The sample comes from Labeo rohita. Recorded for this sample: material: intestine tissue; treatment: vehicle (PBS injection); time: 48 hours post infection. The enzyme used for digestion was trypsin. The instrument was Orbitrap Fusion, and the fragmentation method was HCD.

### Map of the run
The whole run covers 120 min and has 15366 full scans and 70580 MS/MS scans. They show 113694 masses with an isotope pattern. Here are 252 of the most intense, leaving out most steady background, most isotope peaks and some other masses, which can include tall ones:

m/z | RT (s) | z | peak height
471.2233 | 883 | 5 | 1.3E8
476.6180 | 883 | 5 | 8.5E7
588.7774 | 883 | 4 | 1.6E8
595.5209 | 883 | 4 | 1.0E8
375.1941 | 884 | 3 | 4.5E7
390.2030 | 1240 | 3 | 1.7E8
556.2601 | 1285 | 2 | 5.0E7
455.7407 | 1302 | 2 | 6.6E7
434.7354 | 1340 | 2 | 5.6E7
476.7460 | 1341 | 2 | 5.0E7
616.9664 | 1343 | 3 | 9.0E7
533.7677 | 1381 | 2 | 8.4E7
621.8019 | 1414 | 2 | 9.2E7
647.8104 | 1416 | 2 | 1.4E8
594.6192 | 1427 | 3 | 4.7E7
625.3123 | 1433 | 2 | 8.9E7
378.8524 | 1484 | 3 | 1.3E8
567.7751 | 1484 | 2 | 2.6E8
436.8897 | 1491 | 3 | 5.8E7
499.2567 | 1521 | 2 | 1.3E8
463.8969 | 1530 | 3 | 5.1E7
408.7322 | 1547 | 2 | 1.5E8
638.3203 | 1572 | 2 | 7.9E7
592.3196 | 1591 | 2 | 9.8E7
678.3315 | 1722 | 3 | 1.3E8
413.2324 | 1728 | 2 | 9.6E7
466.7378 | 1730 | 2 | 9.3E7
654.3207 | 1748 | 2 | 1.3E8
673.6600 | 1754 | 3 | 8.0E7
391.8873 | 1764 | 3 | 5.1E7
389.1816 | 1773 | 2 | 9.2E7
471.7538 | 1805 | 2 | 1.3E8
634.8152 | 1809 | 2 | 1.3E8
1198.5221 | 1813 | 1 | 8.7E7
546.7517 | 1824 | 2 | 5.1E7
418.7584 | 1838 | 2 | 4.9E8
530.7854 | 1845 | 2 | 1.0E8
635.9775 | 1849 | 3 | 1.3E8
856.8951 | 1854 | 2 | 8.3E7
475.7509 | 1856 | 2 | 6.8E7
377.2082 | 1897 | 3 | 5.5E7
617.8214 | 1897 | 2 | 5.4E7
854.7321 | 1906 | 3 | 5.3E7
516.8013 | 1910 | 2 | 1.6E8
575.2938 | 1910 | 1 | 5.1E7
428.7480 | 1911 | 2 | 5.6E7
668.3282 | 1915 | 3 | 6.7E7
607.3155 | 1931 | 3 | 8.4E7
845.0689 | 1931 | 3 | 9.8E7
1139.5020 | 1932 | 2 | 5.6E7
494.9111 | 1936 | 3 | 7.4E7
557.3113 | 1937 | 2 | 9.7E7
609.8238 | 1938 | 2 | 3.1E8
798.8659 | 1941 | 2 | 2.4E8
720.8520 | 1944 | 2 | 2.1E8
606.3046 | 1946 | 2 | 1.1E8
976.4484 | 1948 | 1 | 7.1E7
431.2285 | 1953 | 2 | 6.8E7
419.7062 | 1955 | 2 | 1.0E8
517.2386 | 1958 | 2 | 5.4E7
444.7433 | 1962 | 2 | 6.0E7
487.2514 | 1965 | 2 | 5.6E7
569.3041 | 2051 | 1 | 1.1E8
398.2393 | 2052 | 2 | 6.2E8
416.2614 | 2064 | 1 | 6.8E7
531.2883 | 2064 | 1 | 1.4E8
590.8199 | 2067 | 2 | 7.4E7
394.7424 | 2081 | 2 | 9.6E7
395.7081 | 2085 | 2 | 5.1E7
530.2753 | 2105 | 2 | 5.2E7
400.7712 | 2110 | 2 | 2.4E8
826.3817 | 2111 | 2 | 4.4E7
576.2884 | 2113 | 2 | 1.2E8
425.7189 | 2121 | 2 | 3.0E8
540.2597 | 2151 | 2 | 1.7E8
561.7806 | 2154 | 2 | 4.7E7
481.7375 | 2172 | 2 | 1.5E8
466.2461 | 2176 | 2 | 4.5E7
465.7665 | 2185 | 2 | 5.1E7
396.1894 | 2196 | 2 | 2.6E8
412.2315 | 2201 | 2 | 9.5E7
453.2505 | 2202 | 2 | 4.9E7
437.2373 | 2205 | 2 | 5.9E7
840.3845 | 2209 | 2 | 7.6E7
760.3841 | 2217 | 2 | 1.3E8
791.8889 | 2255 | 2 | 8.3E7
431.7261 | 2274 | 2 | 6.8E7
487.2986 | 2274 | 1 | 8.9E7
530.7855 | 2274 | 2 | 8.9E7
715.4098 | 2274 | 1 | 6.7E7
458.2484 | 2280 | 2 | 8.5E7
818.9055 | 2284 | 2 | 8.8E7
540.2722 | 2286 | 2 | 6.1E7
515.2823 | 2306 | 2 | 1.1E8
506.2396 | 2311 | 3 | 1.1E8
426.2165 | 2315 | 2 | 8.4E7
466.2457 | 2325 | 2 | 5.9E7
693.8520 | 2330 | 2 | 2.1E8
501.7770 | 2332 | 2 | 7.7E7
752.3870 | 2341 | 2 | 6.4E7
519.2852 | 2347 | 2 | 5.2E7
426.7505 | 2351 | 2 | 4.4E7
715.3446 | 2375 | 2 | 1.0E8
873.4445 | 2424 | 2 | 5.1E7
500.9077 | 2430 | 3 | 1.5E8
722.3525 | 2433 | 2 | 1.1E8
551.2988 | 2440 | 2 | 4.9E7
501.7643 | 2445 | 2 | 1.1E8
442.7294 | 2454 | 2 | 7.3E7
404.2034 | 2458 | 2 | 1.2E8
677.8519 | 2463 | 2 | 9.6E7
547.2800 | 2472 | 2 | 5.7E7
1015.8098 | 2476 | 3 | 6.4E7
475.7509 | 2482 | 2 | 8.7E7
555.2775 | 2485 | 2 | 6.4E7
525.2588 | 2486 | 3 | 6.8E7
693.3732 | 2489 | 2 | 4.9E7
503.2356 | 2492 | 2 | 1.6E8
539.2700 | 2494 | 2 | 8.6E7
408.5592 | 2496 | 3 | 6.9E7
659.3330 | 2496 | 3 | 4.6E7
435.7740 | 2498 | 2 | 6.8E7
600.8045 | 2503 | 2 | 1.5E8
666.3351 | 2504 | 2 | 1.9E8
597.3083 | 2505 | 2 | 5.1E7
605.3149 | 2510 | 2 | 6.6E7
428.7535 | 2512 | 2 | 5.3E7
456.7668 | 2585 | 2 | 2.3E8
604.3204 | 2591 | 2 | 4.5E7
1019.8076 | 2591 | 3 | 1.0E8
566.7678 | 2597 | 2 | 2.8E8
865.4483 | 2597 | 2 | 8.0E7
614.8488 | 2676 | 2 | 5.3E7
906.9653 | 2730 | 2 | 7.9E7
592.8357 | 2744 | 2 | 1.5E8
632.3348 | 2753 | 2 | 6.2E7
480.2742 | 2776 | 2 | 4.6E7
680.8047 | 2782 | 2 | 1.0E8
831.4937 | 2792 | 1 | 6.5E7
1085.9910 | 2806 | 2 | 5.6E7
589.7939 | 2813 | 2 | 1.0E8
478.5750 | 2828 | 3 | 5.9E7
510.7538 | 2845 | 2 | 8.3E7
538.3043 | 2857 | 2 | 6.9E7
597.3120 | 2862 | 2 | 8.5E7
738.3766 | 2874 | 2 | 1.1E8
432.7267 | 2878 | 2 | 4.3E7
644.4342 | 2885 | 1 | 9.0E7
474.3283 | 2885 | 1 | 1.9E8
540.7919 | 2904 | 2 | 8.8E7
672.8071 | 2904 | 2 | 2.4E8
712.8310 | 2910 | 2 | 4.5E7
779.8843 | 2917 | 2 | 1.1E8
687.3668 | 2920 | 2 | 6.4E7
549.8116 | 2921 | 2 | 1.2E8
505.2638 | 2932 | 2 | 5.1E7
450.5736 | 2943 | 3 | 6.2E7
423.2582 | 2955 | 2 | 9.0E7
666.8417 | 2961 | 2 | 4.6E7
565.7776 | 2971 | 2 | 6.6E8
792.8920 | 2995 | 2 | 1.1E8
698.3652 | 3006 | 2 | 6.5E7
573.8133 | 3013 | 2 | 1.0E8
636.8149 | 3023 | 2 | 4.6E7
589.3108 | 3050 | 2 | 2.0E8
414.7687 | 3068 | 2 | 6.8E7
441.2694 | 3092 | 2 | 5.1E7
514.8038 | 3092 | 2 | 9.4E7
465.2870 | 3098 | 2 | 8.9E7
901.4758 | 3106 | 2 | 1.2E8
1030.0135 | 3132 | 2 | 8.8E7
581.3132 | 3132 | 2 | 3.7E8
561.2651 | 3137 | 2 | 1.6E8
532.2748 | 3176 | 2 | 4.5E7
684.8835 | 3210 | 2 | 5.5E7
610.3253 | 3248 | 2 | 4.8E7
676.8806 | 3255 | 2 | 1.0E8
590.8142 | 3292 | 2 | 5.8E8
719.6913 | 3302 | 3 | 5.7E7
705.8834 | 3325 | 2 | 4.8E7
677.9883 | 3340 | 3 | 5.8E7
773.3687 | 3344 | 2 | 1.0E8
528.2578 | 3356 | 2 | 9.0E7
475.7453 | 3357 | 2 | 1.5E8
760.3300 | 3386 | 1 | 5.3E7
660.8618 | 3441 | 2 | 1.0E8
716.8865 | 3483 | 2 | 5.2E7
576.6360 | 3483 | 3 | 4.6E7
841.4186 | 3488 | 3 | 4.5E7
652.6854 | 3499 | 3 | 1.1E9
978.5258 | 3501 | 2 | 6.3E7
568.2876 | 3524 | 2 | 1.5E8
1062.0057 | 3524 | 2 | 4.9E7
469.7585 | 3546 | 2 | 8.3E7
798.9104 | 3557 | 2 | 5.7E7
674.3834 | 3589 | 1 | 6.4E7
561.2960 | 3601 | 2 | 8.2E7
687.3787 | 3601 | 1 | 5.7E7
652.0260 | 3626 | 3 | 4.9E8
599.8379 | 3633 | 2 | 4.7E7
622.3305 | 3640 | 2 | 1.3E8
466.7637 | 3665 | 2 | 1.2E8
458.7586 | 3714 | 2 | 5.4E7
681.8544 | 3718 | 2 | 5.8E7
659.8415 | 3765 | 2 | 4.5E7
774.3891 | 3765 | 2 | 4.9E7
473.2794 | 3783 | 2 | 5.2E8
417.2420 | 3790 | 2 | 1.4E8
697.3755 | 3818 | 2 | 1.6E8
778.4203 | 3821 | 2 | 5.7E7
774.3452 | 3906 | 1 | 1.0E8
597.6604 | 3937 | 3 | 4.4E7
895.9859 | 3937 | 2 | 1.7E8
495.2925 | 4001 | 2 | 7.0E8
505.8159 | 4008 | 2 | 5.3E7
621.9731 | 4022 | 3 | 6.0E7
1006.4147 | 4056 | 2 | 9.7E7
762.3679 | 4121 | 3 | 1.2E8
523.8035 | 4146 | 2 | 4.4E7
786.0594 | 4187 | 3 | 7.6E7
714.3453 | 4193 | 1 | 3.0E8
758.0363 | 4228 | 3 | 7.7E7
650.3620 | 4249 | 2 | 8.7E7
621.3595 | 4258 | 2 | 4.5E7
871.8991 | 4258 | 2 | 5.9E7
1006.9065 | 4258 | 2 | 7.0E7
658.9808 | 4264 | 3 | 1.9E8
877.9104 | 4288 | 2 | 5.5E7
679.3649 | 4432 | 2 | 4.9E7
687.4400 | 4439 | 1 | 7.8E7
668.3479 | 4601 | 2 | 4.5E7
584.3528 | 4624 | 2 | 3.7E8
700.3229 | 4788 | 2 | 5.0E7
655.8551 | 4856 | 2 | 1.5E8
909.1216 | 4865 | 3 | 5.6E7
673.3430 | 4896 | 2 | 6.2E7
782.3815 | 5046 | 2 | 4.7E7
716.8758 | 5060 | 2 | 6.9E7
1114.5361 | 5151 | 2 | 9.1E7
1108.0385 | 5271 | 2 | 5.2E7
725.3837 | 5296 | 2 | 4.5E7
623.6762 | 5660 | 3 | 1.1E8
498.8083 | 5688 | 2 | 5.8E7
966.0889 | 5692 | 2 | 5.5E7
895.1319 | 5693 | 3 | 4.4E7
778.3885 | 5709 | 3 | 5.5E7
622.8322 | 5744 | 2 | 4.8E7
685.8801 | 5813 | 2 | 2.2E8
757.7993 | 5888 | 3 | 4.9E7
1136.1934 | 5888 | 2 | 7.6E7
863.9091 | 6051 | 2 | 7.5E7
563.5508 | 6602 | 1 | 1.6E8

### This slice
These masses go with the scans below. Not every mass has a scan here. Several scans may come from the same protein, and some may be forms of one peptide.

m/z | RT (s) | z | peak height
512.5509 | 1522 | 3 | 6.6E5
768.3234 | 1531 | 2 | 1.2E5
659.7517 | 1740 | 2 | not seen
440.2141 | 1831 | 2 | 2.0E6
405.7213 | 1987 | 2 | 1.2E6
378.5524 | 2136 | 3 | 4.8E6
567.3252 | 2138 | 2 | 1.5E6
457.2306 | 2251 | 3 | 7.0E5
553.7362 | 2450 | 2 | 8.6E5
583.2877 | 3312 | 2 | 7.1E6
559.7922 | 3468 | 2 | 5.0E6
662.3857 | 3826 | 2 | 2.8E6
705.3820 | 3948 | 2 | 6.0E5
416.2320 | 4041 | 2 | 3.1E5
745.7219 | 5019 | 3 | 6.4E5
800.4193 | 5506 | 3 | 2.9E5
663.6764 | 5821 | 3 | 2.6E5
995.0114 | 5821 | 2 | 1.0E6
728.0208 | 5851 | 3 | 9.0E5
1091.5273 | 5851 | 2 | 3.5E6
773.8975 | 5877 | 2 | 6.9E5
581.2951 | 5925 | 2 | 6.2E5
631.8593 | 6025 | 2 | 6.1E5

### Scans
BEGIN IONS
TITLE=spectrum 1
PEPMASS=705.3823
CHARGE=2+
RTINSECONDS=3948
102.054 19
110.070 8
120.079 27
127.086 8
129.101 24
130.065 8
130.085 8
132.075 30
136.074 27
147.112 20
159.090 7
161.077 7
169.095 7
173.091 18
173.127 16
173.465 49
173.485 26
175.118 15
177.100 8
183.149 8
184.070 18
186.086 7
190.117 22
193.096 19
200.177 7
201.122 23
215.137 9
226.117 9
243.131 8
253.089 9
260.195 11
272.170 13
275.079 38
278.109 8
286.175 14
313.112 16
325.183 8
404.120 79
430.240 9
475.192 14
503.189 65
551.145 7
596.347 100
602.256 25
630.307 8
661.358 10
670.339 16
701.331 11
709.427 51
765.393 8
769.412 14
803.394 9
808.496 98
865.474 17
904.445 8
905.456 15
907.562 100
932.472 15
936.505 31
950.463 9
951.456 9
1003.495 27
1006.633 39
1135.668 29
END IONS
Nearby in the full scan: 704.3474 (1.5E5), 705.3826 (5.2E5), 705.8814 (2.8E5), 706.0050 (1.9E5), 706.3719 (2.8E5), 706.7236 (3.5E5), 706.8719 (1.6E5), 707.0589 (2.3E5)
Identified fragments:
- Imm-E, 102.054
- internal PA, 169.095
- y1, 175.118
- internal PAG, 226.117
- y2, 272.170
- b2, 275.079
- internal PAGV, 325.183
- b3, 404.120
- a4, 475.192
- b4, 503.189
- y6, 596.347
- b5, 602.256
- b6, 701.331
- y7, 709.427
- y8, 808.496
- y9, 907.562
- y10, 1006.633
- y11, 1135.668
Peptide matches:
#1 (cam)-GC(cam)EVVVIPAGVPR (strong, 90%)

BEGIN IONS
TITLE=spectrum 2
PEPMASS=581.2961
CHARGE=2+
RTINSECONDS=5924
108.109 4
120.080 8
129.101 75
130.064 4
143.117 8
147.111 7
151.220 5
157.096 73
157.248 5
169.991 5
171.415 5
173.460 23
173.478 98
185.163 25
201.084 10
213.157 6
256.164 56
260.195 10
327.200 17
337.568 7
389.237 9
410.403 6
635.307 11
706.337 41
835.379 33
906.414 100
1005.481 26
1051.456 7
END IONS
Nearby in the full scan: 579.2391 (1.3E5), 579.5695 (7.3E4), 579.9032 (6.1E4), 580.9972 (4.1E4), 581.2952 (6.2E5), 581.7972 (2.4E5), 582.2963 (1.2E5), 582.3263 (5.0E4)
Identified fragments:
- a1, 129.101
- y1, 147.111
- b1, 157.096
- internal AE, 201.084
- b2, 256.164
- y2, 260.195
- b3, 327.200
- y3, 389.237
- y5, 635.307
- y6, 706.337
- y7, 835.379
- y8, 906.414
- y9, 1005.481
Peptide matches:
#1 (carb)-LVAEAMDELK (strong, 90%)

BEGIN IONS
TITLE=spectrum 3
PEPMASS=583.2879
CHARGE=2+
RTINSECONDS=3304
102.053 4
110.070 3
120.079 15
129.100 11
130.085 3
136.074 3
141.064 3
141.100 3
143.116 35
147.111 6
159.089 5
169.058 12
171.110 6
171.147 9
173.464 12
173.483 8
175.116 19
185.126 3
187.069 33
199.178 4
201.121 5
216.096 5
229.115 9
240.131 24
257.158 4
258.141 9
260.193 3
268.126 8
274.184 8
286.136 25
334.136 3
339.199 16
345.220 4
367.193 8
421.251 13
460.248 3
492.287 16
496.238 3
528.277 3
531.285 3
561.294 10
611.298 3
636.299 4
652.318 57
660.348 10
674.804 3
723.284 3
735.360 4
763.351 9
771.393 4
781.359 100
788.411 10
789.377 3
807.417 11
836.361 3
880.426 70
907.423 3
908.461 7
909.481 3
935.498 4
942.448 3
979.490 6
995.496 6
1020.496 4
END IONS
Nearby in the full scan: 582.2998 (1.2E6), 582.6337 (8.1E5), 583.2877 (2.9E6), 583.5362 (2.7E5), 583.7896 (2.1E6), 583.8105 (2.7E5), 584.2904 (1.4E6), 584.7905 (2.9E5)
Identified fragments:
- a1, 102.053
- Imm-F, 120.079
- b2-H2O, 169.058
- y1, 175.116
- b2, 187.069
- internal VE-CO, 201.121
- internal VE, 229.115
- y2-NH3, 257.158
- a3, 258.141
- b3-H2O, 268.126
- y2, 274.184
- b3, 286.136
- b4-H2O, 367.193
- y3, 421.251
- y4, 492.287
- b5-H2O, 496.238
- y5, 652.318
- y6-H2O, 763.351
- y6, 781.359
- y7, 880.426
- y8, 979.490
Peptide matches:
#1 EGVVEC(cam)AFVR (very strong, 99%)

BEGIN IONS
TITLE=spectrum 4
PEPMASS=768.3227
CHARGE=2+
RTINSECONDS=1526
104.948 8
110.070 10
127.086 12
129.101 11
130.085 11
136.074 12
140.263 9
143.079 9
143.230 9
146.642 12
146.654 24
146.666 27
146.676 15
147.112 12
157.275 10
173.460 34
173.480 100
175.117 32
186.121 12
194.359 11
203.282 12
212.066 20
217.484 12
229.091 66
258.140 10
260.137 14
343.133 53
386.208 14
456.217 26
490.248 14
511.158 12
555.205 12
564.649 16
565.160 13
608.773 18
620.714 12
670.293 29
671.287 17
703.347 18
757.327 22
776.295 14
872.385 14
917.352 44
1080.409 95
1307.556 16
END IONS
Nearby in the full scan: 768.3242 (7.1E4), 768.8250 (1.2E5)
Identified fragments:
- Imm-H, 110.070
- y1-H2O, 129.101
- y1-NH3, 130.085
- Imm-Y, 136.074
- y1, 147.112
- b2-NH3, 212.066
- b2, 229.091
- y2-H2O, 258.140
- b3, 343.133
- b4, 456.217
- y5, 670.293
- y6, 757.327
- y7, 917.352
- y8, 1080.409
- y10, 1307.556
Peptide matches:
#1 NNNIYC(cam)SPC(cam)HEK (very strong, 99%)

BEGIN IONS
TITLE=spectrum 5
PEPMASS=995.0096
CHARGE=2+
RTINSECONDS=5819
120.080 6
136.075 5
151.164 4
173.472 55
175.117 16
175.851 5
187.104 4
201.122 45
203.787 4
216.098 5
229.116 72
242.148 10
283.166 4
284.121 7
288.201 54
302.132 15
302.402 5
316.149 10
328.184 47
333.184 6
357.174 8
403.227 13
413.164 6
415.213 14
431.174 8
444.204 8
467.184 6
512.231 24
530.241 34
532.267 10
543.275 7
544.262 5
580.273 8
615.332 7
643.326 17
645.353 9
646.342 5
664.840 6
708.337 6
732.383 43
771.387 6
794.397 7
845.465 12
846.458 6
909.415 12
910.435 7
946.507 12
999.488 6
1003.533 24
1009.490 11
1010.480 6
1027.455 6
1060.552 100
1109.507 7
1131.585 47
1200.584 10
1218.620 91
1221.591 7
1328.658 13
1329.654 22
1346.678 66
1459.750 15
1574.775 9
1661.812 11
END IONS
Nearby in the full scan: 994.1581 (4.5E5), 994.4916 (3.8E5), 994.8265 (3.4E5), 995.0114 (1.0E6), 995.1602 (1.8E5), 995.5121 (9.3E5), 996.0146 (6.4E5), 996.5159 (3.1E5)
Identified fragments:
- y1, 175.117
- internal VS, 187.104
- a2, 201.122
- internal QS, 216.098
- b2, 229.116
- internal IQ, 242.148
- internal VSD-H2O, 284.121
- y2, 288.201
- internal VSD, 302.132
- internal SDI, 316.149
- b3, 328.184
- internal DIQ, 357.174
- y3, 403.227
- b4, 415.213
- internal SDIQ, 444.204
- b5-H2O, 512.231
- b5, 530.241
- y4, 532.267
- a6, 615.332
- b6, 643.326
- y5, 645.353
- y13-H2O(2+), 664.840
- y6, 732.383
- b7, 771.387
- y7, 845.465
- y8, 946.507
- y9, 1003.533
- y10, 1060.552
- y11, 1131.585
- y12, 1218.620
- y13-H2O, 1328.658
- y13-NH3, 1329.654
- y13, 1346.678
- y14, 1459.750
- y15, 1574.775
- y16, 1661.812
Peptide matches:
#1 DLVSDIQSAGGTISLEDLR (very strong, 99%)

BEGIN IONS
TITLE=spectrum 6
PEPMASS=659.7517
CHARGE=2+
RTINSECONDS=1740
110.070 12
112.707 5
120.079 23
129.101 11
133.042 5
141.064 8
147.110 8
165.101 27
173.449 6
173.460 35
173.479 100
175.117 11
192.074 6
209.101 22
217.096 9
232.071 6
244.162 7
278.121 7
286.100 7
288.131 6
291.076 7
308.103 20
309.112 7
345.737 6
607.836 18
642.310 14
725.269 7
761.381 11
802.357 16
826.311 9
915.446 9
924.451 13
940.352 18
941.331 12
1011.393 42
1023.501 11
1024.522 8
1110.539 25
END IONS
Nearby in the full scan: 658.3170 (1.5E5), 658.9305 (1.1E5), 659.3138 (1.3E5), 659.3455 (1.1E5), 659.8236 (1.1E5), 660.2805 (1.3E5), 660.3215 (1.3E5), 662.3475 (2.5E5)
Identified fragments:
- Imm-F, 120.079
- Imm-C(cam), 133.042
- y1, 175.117
- b2, 308.103
- y5, 725.269
- y6, 826.311
- y7, 940.352
- y8, 1011.393
Peptide matches:
#1 FC(cam)ANTC(cam)TEC(cam)R (very strong, 99%)

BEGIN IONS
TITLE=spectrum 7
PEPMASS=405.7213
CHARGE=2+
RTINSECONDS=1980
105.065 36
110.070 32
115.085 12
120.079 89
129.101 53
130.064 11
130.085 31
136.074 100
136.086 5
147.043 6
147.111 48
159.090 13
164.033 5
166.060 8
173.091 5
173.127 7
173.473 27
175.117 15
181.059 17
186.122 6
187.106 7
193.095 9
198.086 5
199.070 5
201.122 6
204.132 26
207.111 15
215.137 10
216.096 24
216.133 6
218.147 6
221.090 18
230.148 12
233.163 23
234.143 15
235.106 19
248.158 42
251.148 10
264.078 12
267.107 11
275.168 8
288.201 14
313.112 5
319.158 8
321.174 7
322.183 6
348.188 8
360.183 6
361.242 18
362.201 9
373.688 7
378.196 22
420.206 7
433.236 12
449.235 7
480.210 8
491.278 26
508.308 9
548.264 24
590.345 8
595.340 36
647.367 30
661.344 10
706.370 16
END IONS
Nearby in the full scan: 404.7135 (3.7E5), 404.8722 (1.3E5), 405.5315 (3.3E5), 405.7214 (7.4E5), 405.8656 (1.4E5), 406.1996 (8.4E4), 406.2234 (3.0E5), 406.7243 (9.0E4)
Identified fragments:
- y1-H2O, 129.101
- y1-NH3, 130.085
- Imm-Y, 136.074
- y1, 147.111
- a2, 193.095
- y2-H2O, 216.133
- b2, 221.090
- y2, 234.143
- y3, 321.174
- y4-H2O, 360.183
- y4, 378.196
- b4, 433.236
- y5, 491.278
- y6, 590.345
- y7, 647.367
Peptide matches:
#1 YGVLGSSK (very strong, 99%)

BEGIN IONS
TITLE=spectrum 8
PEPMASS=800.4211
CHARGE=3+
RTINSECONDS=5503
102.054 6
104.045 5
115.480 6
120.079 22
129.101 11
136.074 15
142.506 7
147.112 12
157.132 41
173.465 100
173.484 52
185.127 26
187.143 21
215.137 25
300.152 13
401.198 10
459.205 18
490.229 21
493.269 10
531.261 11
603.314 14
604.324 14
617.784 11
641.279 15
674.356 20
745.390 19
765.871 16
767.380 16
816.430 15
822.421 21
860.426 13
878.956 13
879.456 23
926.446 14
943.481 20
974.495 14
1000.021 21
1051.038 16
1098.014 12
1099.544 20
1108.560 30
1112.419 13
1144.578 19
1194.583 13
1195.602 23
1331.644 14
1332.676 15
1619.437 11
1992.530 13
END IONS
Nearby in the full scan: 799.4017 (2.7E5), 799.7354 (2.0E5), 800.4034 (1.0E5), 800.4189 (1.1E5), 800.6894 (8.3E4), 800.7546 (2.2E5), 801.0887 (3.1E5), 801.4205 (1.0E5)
Identified fragments:
- Imm-E, 102.054
- y1-H2O, 129.101
- Imm-Y, 136.074
- y1, 147.112
- a2, 157.132
- b2, 185.127
- b3, 300.152
- b4, 401.198
- internal DTLE, 459.205
- b11(2+), 603.314
- y6, 604.324
- y15(2+), 765.871
- y7, 767.380
- y16(2+), 822.421
- y17(2+), 878.956
- y17(2+) 13C, 879.456
- y18(2+), 943.481
- y19(2+), 1000.021
- y21-NH3(2+), 1099.544
- y12, 1194.583
- y13, 1331.644
Peptide matches:
#1 LADTLEIIAQHGADALYTGDLAK (very strong, 99%)

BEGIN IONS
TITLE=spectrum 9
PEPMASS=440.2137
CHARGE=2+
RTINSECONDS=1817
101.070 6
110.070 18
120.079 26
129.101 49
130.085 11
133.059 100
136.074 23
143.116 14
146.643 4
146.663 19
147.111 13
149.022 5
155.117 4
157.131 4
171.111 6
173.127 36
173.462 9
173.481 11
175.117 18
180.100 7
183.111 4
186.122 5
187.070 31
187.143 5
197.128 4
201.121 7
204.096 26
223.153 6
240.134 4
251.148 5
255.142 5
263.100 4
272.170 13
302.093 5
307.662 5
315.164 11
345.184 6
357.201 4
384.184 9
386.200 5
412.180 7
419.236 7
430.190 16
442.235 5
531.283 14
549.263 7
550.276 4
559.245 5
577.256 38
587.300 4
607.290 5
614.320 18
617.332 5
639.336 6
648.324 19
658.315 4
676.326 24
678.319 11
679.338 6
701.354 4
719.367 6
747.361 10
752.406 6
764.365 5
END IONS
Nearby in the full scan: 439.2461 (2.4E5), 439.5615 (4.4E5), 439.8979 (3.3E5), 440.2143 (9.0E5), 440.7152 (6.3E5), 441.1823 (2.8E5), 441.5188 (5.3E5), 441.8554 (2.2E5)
Identified fragments:
- Imm-F, 120.079
- y1, 133.059
- b2, 186.122
- y2-NH3, 187.070
- y2, 204.096
- internal GED, 302.093
- b3, 315.164
- b4-H2O, 412.180
- b4, 430.190
- a5, 549.263
- b5-H2O, 559.245
- b5, 577.256
- b6-H2O, 658.315
- b6, 676.326
- a7, 719.367
- b7, 747.361
Peptide matches:
#1 KGEDFVAN (very strong, 99%)

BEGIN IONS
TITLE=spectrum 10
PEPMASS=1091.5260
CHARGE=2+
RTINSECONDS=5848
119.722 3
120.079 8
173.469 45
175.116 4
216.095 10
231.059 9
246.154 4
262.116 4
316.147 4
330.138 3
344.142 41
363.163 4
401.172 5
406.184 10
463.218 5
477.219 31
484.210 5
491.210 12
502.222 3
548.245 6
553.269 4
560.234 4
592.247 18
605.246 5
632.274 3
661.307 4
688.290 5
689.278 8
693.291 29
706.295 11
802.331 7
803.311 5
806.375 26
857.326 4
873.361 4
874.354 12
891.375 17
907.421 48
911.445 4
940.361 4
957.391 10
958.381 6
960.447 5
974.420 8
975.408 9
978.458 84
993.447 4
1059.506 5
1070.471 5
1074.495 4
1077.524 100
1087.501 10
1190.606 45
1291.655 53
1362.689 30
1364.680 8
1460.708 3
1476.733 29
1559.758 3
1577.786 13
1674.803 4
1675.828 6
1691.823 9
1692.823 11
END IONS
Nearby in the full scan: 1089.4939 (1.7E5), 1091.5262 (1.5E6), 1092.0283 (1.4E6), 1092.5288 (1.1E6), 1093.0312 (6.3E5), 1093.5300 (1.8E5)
Identified fragments:
- Imm-F, 120.079
- y1, 175.116
- internal NT, 216.095
- b2, 231.059
- y2, 246.154
- internal FN, 262.116
- a3, 316.147
- internal NTN, 330.138
- b3, 344.142
- internal FNT, 363.163
- internal NTNA, 401.172
- y3, 406.184
- y4, 477.219
- b4, 491.210
- y5, 592.247
- b5, 605.246
- b6-H2O, 688.290
- y6, 693.291
- b6, 706.295
- b7-H2O, 802.331
- b7-NH3, 803.311
- y7, 806.375
- b8-H2O, 873.361
- b8-NH3, 874.354
- b8, 891.375
- y8, 907.421
- y9-H2O, 960.447
- b9-H2O, 974.420
- y9, 978.458
- y10-H2O, 1059.506
- y10, 1077.524
- b10-H2O, 1087.501
- y11, 1190.606
- y12, 1291.655
- y13, 1362.689
- y14, 1476.733
- y15-H2O, 1559.758
- y15, 1577.786
- y16-NH3, 1674.803
- y16, 1691.823
- y16 13C, 1692.823
Peptide matches:
#1 DDLFNTNATIVATLTDAC(cam)AR (very strong, 99%)

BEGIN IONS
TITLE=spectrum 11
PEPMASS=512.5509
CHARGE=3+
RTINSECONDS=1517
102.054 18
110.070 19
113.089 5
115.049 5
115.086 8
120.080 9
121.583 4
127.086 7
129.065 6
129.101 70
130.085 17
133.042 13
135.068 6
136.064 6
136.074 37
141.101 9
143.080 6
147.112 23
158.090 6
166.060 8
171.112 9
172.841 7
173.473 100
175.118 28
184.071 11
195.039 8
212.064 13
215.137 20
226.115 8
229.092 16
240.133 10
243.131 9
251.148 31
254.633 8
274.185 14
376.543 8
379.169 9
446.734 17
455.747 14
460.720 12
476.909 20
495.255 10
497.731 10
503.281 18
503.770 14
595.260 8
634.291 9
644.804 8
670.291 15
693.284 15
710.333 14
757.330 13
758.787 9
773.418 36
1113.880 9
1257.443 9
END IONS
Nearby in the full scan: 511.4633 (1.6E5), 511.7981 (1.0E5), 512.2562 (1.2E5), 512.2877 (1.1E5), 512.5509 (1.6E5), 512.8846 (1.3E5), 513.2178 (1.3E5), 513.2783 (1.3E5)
The same neutral mass as scan 4, at another charge and at about the same time. Shared peaks include scan 4's b2, y1, y5 and y6.
Identified fragments:
- Imm-E, 102.054
- Imm-H, 110.070
- y1-H2O, 129.101
- y1-NH3, 130.085
- Imm-C(cam), 133.042
- Imm-Y, 136.074
- y1, 147.112
- b2-NH3, 212.064
- b2, 229.092
- y6(2+), 379.169
- y5, 670.291
- y6, 757.330
Peptide matches:
#1 NNNIYC(cam)SPC(cam)HEK (strong, 90%)

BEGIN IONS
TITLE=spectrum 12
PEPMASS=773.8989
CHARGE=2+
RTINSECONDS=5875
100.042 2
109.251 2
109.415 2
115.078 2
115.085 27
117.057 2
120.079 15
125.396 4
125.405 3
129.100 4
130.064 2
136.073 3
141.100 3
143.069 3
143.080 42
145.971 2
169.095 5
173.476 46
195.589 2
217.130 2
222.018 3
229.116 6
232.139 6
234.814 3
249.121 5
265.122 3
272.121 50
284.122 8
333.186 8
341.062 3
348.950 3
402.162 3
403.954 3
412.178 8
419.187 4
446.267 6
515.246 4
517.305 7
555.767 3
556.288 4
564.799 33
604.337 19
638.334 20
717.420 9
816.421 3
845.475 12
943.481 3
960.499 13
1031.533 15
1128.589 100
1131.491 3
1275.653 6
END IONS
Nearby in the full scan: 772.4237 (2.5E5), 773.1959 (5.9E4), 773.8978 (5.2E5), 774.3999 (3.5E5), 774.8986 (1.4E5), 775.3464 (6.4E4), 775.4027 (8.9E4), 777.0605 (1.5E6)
Identified fragments:
- a1, 115.085
- Imm-F, 120.079
- internal PA-CO, 141.100
- b1, 143.080
- internal PA, 169.095
- y2, 232.139
- b2, 272.121
- internal PAD, 284.122
- y3, 333.186
- internal PADQ, 412.178
- b3, 419.187
- y4, 446.267
- y5, 517.305
- y11-NH3(2+), 556.288
- y11(2+), 564.799
- y6, 604.337
- y12(2+), 638.334
- y7, 717.420
- y8, 845.475
- y9-NH3, 943.481
- y9, 960.499
- y10, 1031.533
- y11, 1128.589
- y12, 1275.653
Peptide matches:
#1 (carb)-VEFPADQLSALTGR (moderate, 75%)

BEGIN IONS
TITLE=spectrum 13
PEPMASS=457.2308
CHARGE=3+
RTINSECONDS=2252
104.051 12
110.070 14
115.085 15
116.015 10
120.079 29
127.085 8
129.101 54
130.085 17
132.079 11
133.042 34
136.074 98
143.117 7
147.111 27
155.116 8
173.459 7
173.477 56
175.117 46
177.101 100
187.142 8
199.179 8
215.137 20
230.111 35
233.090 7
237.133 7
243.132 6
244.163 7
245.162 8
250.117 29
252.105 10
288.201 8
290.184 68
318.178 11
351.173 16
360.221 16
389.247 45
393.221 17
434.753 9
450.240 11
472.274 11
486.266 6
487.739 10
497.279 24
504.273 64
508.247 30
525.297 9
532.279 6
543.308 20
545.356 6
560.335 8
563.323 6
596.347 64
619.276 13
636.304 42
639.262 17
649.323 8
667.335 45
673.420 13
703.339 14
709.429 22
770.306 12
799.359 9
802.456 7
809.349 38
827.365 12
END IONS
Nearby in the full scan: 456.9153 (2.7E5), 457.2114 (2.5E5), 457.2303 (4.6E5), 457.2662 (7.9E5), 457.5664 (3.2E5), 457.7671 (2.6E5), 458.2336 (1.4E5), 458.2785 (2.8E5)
Identified fragments:
- Imm-C(cam), 133.042
- Imm-Y, 136.074
- y1, 175.117
- y2, 288.201
- y3, 389.247
- b4, 472.274
- y4-H2O, 486.266
- y4, 504.273
- b5-H2O, 525.297
- b5, 543.308
- y5-H2O, 649.323
- y5, 667.335
- b6, 703.339
- y6-H2O, 809.349
- y6, 827.365
Peptide matches:
#1 KIETAC(cam)YDTIR (very strong, 99%)

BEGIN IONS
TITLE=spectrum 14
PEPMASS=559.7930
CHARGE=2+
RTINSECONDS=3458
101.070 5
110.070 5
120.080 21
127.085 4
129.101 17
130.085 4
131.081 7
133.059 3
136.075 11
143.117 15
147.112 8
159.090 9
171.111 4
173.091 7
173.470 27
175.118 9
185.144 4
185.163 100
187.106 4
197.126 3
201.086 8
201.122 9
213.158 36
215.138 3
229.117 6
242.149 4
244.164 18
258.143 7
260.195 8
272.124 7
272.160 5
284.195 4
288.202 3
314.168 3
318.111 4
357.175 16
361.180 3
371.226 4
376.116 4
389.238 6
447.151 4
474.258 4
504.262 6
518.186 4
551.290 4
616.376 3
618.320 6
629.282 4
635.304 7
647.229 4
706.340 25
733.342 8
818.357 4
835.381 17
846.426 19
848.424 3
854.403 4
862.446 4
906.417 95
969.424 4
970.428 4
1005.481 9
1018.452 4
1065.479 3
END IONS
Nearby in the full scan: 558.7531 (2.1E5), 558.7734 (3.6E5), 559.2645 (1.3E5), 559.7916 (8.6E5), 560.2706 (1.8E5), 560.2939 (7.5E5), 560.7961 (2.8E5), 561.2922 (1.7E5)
Compared with scan 2, the neutral mass is about 43.01 Da lighter. Shared peaks include that scan's y1, y2, y3, y5, y6, y7, y8 and y9. Shifted by that mass: that scan's b2 to 213.158, b3 to 284.195.
Identified fragments:
- y1-H2O, 129.101
- y1-NH3, 130.085
- internal VA-CO, 143.117
- y1, 147.112
- internal VA, 171.111
- internal AE-CO, 173.091
- a2, 185.163
- internal AE, 201.086
- b2, 213.158
- y2, 260.195
- internal AEA, 272.124
- b3, 284.195
- internal AMD, 318.111
- y3-H2O, 371.226
- internal MDE, 376.116
- y3, 389.238
- internal EAMD, 447.151
- y4, 504.262
- y5, 635.304
- y6, 706.340
- y7-NH3, 818.357
- y7, 835.381
- y8, 906.417
- y9, 1005.481
Peptide matches:
#1 LVAEAMDELK (very strong, 99%)

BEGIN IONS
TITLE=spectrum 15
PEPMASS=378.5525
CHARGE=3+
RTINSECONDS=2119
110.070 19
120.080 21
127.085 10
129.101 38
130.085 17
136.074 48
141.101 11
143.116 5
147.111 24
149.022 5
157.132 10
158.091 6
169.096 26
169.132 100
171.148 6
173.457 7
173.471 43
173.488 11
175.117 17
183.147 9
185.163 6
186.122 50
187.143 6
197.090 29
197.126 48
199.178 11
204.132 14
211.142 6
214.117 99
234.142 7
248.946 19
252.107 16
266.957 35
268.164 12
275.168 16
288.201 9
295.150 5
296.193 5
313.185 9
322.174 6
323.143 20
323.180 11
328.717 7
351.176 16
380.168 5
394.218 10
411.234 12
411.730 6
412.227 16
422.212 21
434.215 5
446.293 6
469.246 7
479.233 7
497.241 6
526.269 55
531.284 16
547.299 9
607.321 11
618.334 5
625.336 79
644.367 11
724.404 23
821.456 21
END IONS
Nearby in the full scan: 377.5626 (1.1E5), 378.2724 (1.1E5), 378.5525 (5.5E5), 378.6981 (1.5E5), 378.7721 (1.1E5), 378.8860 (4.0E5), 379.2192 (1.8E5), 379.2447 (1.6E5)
Identified fragments:
- Imm-H, 110.070
- y1-H2O, 129.101
- y1-NH3, 130.085
- y1, 147.111
- a2, 186.122
- b2-NH3, 197.090
- y2, 204.132
- b2, 214.117
- internal GGH, 252.107
- y3, 275.168
- internal VPV, 296.193
- b3, 313.185
- internal GGHA, 323.143
- internal VGGH, 351.176
- y4-H2O, 394.218
- y9(2+), 411.234
- y4, 412.227
- y5, 469.246
- y6, 526.269
- y7, 625.336
- y8, 724.404
- y9, 821.456
Peptide matches:
#1 VNVPVVGGHAGK (very strong, 99%)

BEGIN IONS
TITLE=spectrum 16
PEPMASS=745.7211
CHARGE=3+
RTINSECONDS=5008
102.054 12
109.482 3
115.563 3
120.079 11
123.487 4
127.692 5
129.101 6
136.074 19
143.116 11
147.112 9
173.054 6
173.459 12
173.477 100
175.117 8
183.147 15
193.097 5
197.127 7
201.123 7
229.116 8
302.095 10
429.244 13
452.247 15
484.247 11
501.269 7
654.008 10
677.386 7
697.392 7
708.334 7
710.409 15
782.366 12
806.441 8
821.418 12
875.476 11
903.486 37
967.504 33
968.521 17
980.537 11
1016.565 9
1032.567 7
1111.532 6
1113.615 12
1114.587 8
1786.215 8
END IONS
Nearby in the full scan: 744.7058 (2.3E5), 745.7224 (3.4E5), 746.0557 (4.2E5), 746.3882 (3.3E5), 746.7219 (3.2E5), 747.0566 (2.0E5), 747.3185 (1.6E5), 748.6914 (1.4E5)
Identified fragments:
- Imm-E, 102.054
- Imm-F, 120.079
- y1-H2O, 129.101
- y1, 147.112
- b2, 173.054
- b3, 302.095
- y8(2+), 452.247
- y6, 677.386
- y7, 806.441
- y8, 903.486
- y9, 1016.565
- y10, 1113.615
Peptide matches:
#1 DGEPVIC(cam)HTLPLPEGFQVVK (strong, 90%)

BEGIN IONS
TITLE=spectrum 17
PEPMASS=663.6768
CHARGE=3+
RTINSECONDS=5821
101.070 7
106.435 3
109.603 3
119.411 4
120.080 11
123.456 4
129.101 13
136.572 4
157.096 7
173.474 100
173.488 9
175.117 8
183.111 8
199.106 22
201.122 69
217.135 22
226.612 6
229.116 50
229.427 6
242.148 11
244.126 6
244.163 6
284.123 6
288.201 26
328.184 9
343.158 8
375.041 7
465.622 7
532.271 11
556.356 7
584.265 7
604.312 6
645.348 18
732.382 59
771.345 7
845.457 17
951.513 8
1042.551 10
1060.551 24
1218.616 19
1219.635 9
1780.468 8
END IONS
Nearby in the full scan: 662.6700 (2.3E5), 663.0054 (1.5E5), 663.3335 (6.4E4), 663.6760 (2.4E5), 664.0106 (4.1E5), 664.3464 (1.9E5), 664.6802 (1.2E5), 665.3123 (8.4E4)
Same neutral mass as scan 5, in a different charge state and at about the same time. The peaks in common include that scan's y1, y2, y4, y5, y6, y7, y10 and y12.
Identified fragments:
- Imm-Q, 101.070
- y1, 175.117
- a2, 201.122
- b2, 229.116
- internal IQ, 242.148
- y2, 288.201
- b3, 328.184
- y4, 532.271
- y5, 645.348
- y6, 732.382
- y7, 845.457
- y10-H2O, 1042.551
- y10, 1060.551
- y12, 1218.616
Peptide matches:
#1 DLVSDIQSAGGTISLEDLR (very strong, 99%)

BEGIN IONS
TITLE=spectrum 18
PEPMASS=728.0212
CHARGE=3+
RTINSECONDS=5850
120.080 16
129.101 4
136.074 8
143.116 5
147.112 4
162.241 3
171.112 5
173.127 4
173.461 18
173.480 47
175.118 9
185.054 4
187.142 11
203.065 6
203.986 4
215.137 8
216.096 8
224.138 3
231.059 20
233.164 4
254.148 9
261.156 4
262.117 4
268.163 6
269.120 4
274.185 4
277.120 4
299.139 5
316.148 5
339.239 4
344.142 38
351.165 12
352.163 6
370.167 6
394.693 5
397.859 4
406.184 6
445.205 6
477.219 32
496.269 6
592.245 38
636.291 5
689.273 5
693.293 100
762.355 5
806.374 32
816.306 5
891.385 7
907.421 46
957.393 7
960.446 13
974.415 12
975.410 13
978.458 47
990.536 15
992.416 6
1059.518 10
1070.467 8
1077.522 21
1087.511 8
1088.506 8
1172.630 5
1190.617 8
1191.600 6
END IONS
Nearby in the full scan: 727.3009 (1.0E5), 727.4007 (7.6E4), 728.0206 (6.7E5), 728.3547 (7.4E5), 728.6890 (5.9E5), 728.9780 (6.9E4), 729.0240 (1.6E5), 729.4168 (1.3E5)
The same neutral mass as scan 10, in a different charge state and at about the same time. The peaks in common include that scan's y4, y5, y6, y7, y8, y9, y10 and y11.
Identified fragments:
- Imm-F, 120.080
- internal VA-CO, 143.116
- internal VA, 171.112
- y1, 175.118
- internal TI-CO, 187.142
- a2, 203.065
- internal TI, 215.137
- internal NT, 216.096
- b2, 231.059
- internal LF-CO, 233.164
- internal LF, 261.156
- internal FN, 262.117
- a3, 316.148
- b3, 344.142
- y3, 406.184
- y8-H2O(2+), 445.205
- y4, 477.219
- y5, 592.245
- b6-NH3, 689.273
- y6, 693.293
- y7, 806.374
- y8, 907.421
- y9-H2O, 960.446
- b9-H2O, 974.415
- b9-H2O 13C, 975.410
- y9, 978.458
- b9, 992.416
- y10-H2O, 1059.518
- y10, 1077.522
- y11, 1190.617
Peptide matches:
#1 DDLFNTNATIVATLTDAC(cam)AR (very strong, 99%)

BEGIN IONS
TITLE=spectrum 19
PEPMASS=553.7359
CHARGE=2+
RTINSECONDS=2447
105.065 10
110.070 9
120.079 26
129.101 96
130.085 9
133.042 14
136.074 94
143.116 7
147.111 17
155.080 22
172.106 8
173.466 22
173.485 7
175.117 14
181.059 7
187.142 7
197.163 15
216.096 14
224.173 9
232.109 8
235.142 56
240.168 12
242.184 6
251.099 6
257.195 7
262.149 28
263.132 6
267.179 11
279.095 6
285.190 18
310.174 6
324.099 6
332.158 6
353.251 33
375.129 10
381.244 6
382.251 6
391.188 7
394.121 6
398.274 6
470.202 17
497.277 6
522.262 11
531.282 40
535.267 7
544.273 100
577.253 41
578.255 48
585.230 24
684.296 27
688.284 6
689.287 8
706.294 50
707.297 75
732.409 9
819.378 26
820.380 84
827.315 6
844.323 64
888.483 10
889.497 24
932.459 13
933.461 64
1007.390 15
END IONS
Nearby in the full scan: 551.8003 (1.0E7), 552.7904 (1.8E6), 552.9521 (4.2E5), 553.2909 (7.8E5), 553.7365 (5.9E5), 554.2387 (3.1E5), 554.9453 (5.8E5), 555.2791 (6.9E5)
Identified fragments:
- y1-H2O, 129.101
- y1-NH3, 130.085
- Imm-C(cam), 133.042
- Imm-Y, 136.074
- y1, 147.111
- a2, 235.142
- b2, 263.132
- y2, 310.174
- internal C(cam)VD, 375.129
- y3, 470.202
- y4, 585.230
- y5, 684.296
- y6, 844.323
- y7, 1007.390
Peptide matches:
#1 VYC(cam)VDC(cam)YK (very strong, 99%)

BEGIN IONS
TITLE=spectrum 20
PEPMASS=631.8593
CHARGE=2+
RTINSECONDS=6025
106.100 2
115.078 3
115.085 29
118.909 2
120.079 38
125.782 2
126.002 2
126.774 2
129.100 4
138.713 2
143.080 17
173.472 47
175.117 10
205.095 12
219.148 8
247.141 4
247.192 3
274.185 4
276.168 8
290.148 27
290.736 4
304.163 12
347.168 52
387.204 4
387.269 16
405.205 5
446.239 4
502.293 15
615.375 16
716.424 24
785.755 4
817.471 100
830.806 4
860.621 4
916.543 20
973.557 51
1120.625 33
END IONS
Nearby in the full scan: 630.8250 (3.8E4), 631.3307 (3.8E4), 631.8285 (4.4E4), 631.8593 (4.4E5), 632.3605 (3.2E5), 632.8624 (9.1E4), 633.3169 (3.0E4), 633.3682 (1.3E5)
Identified fragments:
- a1, 115.085
- Imm-F, 120.079
- b1, 143.080
- y1, 175.117
- internal FG, 205.095
- y2, 274.185
- b2, 290.148
- internal FGV, 304.163
- b3, 347.168
- y3, 387.269
- b4, 446.239
- y4, 502.293
- y5, 615.375
- y6, 716.424
- y7, 817.471
- y8, 916.543
- y9, 973.557
- y10, 1120.625
Peptide matches:
#1 (carb)-VFGVTTLDIVR (strong, 85%)

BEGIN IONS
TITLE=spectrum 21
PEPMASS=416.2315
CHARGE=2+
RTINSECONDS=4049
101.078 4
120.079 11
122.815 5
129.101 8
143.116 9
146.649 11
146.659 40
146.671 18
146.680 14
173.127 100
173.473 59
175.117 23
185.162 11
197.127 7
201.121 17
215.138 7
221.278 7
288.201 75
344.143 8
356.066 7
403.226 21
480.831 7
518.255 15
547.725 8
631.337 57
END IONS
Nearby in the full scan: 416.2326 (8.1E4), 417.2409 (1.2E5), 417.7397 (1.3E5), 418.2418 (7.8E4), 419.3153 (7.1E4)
Identified fragments:
- a2, 173.127
- y1, 175.117
- b2, 201.121
- y2, 288.201
- internal LDD, 344.143
- y3, 403.226
- y4, 518.255
- y5, 631.337
Peptide matches:
#1 ISLDDLR (moderate, 80%)
#2 SLEVEVR (very weak, 15%)

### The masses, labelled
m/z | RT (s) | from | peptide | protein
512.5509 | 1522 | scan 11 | NNNIYC(cam)SPC(cam)HEK | Four and a half LIM domains protein 1 (A0A498LFE2)
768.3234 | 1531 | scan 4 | NNNIYC(cam)SPC(cam)HEK | Four and a half LIM domains protein 1 (A0A498LFE2)
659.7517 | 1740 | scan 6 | FC(cam)ANTC(cam)TEC(cam)R | Four and a half LIM domains protein 1 (A0A498LFE2)
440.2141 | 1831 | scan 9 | KGEDFVAN | Malate dehydrogenase (A0ABQ8MA10)
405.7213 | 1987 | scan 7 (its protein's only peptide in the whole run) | YGVLGSSK | 1-acyl-sn-glycerol-3-phosphate acyltransferase gamma-like isoform X1 (A0A498NK07) (rests on one peptide)
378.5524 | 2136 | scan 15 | VNVPVVGGHAGK | Malate dehydrogenase (A0ABQ8MA10)
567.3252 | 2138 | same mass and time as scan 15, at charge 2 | VNVPVVGGHAGK | Malate dehydrogenase (A0ABQ8MA10)
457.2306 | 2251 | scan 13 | KIETAC(cam)YDTIR | Isocitrate dehydrogenase [NAD] subunit, mitochondrial (A0A498L931)
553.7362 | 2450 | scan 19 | VYC(cam)VDC(cam)YK | Four and a half LIM domains protein 1 (A0A498LFE2)
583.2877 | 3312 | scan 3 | EGVVEC(cam)AFVR | Malate dehydrogenase (A0ABQ8MA10)
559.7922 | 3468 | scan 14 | LVAEAMDELK | Malate dehydrogenase (A0ABQ8MA10)
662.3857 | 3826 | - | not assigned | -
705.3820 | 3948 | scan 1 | (cam)-GC(cam)EVVVIPAGVPR | Malate dehydrogenase (A0ABQ8MA10)
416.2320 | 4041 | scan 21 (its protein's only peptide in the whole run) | ISLDDLR (uncertain) | Ankyrin repeat domain-containing 50 (A0A498MMW0), if the peptide is right (rests on one peptide)
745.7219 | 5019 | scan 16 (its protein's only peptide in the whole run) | DGEPVIC(cam)HTLPLPEGFQVVK | Transcriptional repressor CTCF (A0ABQ8LUD6) (rests on one peptide)
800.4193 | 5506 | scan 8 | LADTLEIIAQHGADALYTGDLAK | Glutathione hydrolase (A0ABQ8MF34)
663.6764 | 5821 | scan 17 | DLVSDIQSAGGTISLEDLR | Glutathione hydrolase (A0ABQ8MF34)
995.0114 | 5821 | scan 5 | DLVSDIQSAGGTISLEDLR | Glutathione hydrolase (A0ABQ8MF34)
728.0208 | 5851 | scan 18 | DDLFNTNATIVATLTDAC(cam)AR | Malate dehydrogenase (A0ABQ8MA10)
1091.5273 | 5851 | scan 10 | DDLFNTNATIVATLTDAC(cam)AR | Malate dehydrogenase (A0ABQ8MA10)
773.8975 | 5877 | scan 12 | (carb)-VEFPADQLSALTGR (uncertain) | Malate dehydrogenase (A0ABQ8MA10), if the peptide is right
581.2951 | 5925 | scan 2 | (carb)-LVAEAMDELK | Malate dehydrogenase (A0ABQ8MA10)
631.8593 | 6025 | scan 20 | (carb)-VFGVTTLDIVR | Malate dehydrogenase (A0ABQ8MA10)

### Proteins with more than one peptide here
- Scans 1, 2, 3, 9, 10, 14, 15, 18 and 20: 7 peptides of Malate dehydrogenase (H4Q32_022221, A0ABQ8MA10). These scans cover residues 91-103, 110-129, 165-175, 191-202, 269-278, 314-323 and 328-335 of its 337 residues. Scan 12 may belong here too.
- Scans 4, 6, 11 and 19: 3 peptides of Four and a half LIM domains protein 1 (ROHU_012152, A0A498LFE2). These scans cover residues 35-44, 145-156 and 207-214 of its 1571 residues.
- Scans 5, 8 and 17: 2 peptides of Glutathione hydrolase (H4Q32_007077, A0ABQ8MF34). These scans cover residues 433-474 of its 773 residues.